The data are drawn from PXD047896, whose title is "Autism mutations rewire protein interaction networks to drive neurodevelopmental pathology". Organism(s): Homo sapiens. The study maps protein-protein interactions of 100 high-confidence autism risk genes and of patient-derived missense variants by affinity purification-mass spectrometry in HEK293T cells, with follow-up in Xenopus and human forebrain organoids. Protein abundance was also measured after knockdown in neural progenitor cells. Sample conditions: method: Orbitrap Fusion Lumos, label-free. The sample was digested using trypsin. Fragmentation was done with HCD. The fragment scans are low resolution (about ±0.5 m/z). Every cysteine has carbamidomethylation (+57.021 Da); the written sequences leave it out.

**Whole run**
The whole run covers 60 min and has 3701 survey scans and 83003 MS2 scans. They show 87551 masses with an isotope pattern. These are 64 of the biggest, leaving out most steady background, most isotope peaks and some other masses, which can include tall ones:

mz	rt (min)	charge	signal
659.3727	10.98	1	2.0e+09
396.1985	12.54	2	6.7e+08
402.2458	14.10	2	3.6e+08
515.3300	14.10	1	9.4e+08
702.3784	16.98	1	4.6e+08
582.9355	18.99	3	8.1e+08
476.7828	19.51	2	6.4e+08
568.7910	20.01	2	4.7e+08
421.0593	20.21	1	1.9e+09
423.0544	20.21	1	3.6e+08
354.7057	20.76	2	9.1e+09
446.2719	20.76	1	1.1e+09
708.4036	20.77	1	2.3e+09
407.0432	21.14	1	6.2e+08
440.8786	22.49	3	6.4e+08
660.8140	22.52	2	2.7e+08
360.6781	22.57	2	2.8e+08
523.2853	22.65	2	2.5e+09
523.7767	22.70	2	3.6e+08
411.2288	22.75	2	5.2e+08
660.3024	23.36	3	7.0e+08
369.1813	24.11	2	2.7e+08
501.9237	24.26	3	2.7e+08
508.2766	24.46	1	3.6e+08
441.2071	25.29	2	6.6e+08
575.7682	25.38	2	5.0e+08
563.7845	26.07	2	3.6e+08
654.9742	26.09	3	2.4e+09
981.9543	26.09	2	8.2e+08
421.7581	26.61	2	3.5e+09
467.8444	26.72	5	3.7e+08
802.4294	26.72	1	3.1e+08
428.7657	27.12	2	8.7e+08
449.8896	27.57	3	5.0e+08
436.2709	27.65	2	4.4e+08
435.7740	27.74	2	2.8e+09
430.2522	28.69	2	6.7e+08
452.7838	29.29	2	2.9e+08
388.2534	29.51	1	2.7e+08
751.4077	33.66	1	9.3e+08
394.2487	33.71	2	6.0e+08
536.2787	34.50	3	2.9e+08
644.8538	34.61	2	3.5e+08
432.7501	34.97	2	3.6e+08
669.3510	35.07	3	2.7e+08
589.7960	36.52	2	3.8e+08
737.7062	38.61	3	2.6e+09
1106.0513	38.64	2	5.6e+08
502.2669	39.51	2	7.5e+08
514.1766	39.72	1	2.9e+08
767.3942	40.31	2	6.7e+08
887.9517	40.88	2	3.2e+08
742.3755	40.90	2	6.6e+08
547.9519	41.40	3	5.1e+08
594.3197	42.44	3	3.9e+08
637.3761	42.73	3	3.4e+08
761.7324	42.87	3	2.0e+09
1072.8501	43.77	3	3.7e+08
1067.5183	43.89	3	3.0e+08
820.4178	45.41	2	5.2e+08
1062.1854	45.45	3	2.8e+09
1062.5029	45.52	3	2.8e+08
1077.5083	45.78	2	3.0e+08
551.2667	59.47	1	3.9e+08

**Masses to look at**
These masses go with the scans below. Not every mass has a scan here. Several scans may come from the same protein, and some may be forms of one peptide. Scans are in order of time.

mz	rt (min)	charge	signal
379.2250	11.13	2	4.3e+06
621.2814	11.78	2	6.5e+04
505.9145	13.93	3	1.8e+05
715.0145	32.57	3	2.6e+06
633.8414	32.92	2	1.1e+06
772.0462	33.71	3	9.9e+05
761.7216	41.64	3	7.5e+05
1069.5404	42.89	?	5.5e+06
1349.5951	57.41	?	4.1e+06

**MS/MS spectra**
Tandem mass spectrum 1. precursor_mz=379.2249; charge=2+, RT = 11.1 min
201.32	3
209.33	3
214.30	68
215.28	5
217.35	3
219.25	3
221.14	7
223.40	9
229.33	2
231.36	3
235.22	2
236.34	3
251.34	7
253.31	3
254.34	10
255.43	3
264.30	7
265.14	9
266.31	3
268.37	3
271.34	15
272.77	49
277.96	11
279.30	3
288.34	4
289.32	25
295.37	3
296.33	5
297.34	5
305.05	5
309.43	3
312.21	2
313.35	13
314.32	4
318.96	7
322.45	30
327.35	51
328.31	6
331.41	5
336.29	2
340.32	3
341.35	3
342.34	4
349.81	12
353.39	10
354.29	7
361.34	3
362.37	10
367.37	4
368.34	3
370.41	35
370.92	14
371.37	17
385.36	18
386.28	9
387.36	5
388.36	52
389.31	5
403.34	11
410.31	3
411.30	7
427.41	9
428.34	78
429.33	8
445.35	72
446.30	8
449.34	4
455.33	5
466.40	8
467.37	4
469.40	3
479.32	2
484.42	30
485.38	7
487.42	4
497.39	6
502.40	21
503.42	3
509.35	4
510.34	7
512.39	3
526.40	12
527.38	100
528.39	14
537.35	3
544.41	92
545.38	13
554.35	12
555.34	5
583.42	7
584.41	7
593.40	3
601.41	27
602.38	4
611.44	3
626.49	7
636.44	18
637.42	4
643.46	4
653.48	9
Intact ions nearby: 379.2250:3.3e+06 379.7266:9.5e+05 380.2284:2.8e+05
Suggested sequence: NVVGGRR (75%)
Assigned peaks: 331.41 is y2 +RR, 388.36 is y3 +G, 445.35 is y4 +G, 223.40 is y4^2, 544.41 is y5 +V, 272.77 is y5^2, 322.45 is y6^2 +V, 214.30 is b2 +NV, 313.35 is b3 +V, 583.42 is b6 +GGR, 296.33 is b3-NH3, 353.39 is b4-NH3, 410.31 is b5-NH3, 427.41 is b5 or y4-H2O, 389.31 is y3 iso1, 446.30 is y4 iso1, 545.38 is y5 iso1

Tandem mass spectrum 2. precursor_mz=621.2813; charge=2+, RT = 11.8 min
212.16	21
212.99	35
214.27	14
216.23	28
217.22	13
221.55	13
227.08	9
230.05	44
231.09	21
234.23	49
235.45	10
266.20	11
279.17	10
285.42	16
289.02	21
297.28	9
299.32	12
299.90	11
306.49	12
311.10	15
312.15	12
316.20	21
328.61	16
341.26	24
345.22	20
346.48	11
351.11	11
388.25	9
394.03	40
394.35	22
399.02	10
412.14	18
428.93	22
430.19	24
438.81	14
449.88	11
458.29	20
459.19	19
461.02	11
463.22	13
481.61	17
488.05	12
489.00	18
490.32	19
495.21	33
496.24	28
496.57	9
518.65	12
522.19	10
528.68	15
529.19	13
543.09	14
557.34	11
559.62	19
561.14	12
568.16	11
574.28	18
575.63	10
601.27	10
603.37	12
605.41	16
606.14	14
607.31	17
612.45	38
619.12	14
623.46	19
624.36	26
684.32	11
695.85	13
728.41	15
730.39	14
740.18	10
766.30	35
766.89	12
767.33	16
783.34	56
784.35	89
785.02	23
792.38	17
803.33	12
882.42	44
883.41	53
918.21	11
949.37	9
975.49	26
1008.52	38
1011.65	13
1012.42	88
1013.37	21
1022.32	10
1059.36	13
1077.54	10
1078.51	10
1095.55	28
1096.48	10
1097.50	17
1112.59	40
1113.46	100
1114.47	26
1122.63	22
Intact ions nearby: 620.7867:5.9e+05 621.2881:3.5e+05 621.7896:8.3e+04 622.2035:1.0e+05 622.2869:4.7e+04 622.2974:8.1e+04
Suggested sequence: KTEVCQ(+0.98)TCSK (90%)
Assigned peaks: 234.23 is y2 +SK, 394.03 is y3 +C, 495.21 is y4 +T, 624.36 is y5 +Q(+0.98), 784.35 is y6 +C, 883.41 is y7 +V, 1012.42 is y8 +E, 1113.46 is y9 +T, 230.05 is b2 +KT, 458.29 is b4 +EV, 1008.52 is b8, 1095.55 is b9 +S, 212.16 is b2-H2O, 341.26 is b3-H2O, 601.27 is b5-NH3, 730.39 is b6-NH3, 1077.54 is b9-H2O, 612.45 is p-H2O^2, 1013.37 is y8 iso1, 1096.48 is b9 iso1, 1114.47 is y9 iso1

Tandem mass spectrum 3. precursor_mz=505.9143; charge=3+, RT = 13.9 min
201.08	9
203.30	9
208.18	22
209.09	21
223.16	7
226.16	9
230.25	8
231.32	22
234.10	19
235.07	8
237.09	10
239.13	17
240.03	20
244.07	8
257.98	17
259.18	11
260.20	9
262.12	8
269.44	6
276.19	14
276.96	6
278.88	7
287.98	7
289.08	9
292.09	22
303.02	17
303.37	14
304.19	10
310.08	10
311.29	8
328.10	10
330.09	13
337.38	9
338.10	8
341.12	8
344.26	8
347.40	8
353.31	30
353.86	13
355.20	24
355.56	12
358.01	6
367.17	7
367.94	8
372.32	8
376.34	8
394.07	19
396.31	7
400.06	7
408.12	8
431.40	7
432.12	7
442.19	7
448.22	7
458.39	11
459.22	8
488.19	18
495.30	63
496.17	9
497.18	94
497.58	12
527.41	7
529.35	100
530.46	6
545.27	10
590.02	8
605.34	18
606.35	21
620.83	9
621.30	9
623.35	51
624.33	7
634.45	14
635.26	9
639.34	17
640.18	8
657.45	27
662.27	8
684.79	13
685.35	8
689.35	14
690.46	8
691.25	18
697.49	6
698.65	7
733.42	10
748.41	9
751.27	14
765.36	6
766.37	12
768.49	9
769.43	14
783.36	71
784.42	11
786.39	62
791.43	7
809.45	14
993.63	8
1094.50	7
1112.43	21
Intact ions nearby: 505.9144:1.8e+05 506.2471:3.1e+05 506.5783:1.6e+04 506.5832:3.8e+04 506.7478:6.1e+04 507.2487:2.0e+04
Compared with scan 2, the neutral mass is about 274.17 Da heavier. Shared peaks include that scan's y2, y3 and y4.
Suggested sequence: FKKTEVCQTCSK (99%)
Assigned peaks: 234.10 is y2 +SK, 394.07 is y3 +C, 495.30 is y4 +T, 623.35 is y5 +Q, 783.36 is y6 +C, 1112.43 is y9 +TEV, 620.83 is y10^2 +K, 684.79 is y11^2 +K, 276.19 is b2 +FK, 634.45 is b5 +KTE, 733.42 is b6 +V, 367.17 is b6^2, 497.18 is y8-H2O^2, 606.35 is y5-NH3 or a5, 496.17 is y4 iso1, 624.33 is y5 iso1, 784.42 is y6 iso1

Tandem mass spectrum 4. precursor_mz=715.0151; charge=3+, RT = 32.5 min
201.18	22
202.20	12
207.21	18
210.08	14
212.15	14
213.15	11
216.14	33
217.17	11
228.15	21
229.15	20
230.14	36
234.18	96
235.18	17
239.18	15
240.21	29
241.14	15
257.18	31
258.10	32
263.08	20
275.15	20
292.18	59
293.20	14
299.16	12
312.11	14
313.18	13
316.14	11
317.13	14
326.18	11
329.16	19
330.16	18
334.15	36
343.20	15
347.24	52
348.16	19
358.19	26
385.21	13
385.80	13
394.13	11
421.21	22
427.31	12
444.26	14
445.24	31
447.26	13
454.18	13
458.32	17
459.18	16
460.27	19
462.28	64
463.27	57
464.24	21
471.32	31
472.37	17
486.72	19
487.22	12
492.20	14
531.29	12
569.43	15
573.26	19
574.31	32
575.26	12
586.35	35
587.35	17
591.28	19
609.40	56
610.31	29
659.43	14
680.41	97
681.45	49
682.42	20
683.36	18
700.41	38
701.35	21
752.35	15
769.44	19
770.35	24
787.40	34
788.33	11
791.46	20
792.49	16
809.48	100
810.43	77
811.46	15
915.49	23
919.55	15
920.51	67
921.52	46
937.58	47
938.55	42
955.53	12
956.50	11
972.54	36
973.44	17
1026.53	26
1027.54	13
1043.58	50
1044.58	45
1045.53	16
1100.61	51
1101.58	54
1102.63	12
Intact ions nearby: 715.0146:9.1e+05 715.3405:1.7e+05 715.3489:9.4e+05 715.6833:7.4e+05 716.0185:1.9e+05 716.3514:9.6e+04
Suggested sequence: KQTIDNSQGAYQEAFDISK (99%)
Assigned peaks: 234.18 is y2 +SK, 347.24 is y3 +I, 462.28 is y4 +D, 609.40 is y5 +F, 680.41 is y6 +A, 809.48 is y7 +E, 937.58 is y8 +Q, 1100.61 is y9 +Y, 257.18 is b2 +KQ, 358.19 is b3 +T, 471.32 is b4 +I, 700.41 is b6 +DN, 787.40 is b7 +S, 915.49 is b8 +Q, 458.32 is b8^2, 972.54 is b9 +G, 486.72 is b9^2, 1043.58 is b10 +A, 444.26 is y4-H2O, 791.46 is y7-H2O, 239.18 is b2-H2O, 240.21 is b2-NH3, 769.44 is b7-H2O, 586.35 is b5 or y10^2, 955.53 is b17^2 or b9-NH3, 610.31 is y5 iso1, 681.45 is y6 iso1, 701.35 is b6 iso1, 788.33 is b7 iso1, 973.44 is b9 iso1

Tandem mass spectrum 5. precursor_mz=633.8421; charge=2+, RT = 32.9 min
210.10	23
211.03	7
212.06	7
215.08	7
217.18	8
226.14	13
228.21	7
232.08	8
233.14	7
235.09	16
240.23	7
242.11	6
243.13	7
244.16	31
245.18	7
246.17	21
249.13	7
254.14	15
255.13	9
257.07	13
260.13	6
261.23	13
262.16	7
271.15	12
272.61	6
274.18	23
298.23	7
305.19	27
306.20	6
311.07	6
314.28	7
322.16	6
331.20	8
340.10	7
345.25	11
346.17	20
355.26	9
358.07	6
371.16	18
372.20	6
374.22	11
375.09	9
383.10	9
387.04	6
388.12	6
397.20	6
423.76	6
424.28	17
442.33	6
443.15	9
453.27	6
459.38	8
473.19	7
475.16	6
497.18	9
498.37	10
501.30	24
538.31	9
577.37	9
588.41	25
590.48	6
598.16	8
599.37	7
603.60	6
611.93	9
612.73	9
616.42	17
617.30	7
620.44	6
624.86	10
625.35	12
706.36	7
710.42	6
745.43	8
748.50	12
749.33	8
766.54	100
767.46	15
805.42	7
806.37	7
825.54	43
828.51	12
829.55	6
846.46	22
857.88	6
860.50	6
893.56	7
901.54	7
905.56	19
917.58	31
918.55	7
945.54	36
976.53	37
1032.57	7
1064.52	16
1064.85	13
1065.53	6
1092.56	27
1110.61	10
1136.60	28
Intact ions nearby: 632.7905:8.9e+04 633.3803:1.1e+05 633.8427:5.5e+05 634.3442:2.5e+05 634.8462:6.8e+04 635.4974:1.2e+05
Suggested sequence: ICARPFTVFR (99%)
Assigned peaks: 322.16 is y2 +FR, 766.54 is y6, 577.37 is y9^2 +CAR, 274.18 is b2 +IC, 345.25 is b3 +A, 501.30 is b4 +R, 745.43 is b6 +PF, 846.46 is b7 +T, 945.54 is b8 +V, 1092.56 is b9 +F, 305.19 is y2-NH3, 905.56 is y7-NH3, 976.53 is y8-NH3, 1136.60 is y9-NH3, 828.51 is b7-H2O, 246.17 is a2, 917.58 is a8, 624.86 is p-H2O^2, 767.46 is y6 iso1

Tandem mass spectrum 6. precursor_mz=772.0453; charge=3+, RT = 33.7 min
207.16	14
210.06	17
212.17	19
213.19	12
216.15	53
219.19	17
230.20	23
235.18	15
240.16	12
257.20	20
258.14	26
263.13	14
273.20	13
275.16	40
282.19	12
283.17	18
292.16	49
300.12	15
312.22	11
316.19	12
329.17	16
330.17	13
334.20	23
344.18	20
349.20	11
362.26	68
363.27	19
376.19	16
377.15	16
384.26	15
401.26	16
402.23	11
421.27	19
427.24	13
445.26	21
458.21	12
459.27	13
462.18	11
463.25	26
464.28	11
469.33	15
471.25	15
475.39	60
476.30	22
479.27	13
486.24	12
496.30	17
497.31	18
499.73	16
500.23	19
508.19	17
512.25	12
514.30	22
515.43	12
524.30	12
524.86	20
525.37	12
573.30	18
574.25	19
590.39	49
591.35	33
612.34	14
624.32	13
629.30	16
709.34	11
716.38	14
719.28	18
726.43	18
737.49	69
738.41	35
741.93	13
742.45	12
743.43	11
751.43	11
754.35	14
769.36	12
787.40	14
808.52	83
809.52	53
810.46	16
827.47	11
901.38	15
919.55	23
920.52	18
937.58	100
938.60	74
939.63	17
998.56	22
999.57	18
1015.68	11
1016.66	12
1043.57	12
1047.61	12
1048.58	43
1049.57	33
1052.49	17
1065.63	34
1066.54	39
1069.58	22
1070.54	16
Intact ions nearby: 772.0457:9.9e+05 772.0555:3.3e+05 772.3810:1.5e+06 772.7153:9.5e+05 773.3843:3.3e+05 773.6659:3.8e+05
Suggested sequence: (+43.01)-KQTIDNSQGAYQEAFDISKK (85%)
Assigned peaks: 275.16 is y2 +KK, 362.26 is y3 +S, 475.39 is y4 +I, 590.39 is y5 +D, 737.49 is y6 +F, 808.52 is y7 +A, 937.58 is y8 +E, 1065.63 is y9 +Q, 401.26 is b3 +(+43.01)-KQT, 514.30 is b4 +I, 629.30 is b5 +D, 919.55 is y8-H2O, 1047.61 is y9-H2O, 1048.58 is y9-NH3, 282.19 is b2-H2O, 283.17 is b2-NH3, 384.26 is b3-NH3, 496.30 is b4-H2O, 497.31 is b4-NH3, 612.34 is b5-NH3, 726.43 is b6-NH3, 998.56 is b9-NH3, 363.27 is y3 iso1, 476.30 is y4 iso1, 738.41 is y6 iso1, 809.52 is y7 iso1, 938.60 is y8 iso1, 1049.57 is y9-NH3 iso1

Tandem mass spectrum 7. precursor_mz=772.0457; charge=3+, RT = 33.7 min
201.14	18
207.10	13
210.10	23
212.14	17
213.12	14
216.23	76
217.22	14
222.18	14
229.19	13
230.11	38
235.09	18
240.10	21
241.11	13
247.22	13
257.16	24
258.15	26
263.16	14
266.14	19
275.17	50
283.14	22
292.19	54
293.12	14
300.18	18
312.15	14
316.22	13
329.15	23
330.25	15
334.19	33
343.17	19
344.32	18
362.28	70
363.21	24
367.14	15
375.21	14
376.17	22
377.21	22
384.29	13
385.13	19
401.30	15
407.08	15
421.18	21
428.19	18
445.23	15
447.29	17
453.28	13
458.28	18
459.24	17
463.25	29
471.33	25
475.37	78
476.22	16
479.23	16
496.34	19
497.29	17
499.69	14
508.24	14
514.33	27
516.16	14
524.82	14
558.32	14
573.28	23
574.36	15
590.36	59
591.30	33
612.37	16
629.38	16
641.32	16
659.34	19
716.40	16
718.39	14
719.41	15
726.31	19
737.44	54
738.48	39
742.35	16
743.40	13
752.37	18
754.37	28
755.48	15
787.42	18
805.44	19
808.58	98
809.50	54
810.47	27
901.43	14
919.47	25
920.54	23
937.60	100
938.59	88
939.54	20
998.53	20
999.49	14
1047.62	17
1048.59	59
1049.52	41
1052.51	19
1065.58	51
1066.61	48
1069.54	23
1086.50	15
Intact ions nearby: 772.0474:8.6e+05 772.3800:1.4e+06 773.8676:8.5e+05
Same precursor as scan 6 and at about the same time. Recurring here: scan 6's y2, y3, y4, y5, y6, y7, y8 and y9.
Suggested sequence: (+43.01)-KQTIDNSQGAYQEAFDISKK (85%)
Assigned peaks: 275.17 is y2 +KK, 362.28 is y3 +S, 475.37 is y4 +I, 590.36 is y5 +D, 737.44 is y6 +F, 808.58 is y7 +A, 937.60 is y8 +E, 1065.58 is y9 +Q, 300.18 is b2 +(+43.01)-KQ, 401.30 is b3 +T, 201.14 is b3^2, 514.33 is b4 +I, 629.38 is b5 +D, 508.24 is b9^2, 1086.50 is b10 +A, 458.28 is y4-NH3, 719.41 is y6-H2O, 919.47 is y8-H2O, 1047.62 is y9-H2O, 1048.59 is y9-NH3, 283.14 is b2-NH3, 496.34 is b4-H2O, 612.37 is b5-NH3, 998.53 is b9-NH3, 363.21 is y3 iso1, 476.22 is y4 iso1, 809.50 is y7 iso1, 999.49 is b9-NH3 iso1, 1049.52 is y9-NH3 iso1

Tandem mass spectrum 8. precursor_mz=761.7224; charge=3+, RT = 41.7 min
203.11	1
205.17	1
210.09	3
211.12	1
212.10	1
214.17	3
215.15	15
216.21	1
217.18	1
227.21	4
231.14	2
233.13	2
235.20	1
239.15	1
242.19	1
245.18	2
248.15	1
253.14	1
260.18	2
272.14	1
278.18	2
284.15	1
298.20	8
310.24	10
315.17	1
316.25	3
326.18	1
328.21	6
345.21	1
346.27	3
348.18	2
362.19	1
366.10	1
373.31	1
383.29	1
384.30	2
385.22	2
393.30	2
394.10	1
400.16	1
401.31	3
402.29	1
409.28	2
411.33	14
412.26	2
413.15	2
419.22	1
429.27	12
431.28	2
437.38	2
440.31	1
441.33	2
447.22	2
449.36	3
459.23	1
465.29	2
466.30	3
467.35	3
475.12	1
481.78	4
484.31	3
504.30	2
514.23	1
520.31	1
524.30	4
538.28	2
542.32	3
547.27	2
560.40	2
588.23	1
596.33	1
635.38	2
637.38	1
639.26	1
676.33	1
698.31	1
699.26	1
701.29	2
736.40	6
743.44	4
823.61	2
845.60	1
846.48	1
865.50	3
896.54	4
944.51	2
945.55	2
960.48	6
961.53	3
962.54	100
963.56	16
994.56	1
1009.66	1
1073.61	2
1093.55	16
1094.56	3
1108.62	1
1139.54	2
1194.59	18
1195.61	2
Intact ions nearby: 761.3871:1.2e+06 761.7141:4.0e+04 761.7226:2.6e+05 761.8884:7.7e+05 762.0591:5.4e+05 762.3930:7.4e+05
Suggested sequence: no peptide assigned

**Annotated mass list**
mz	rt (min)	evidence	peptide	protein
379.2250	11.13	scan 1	NVVGGRR (uncertain)	YWHAQ, if the peptide is right
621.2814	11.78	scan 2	KTEVCQ(+0.98)TCSK	RBM22
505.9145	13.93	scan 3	FKKTEVCQTCSK	RBM22
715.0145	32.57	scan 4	KQTIDNSQGAYQEAFDISK	YWHAQ
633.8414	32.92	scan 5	ICARPFTVFR	RBM22
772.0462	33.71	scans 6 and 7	(+43.01)-KQTIDNSQGAYQEAFDISKK	YWHAQ
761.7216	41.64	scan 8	not assigned	-
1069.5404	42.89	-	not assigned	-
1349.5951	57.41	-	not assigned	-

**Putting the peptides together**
- Scans 2, 3 and 5: 3 peptides of Pre-mRNA-splicing factor RBM22 (RBM22, Q9NW64). These scans cover residues 47-56 and 65-76 of its 420 residues.
- Scans 4, 6 and 7: 2 peptides of 14-3-3 protein theta (YWHAQ, P27348). These scans cover residues 139-158 of its 245 residues. Scan 1 may belong here too.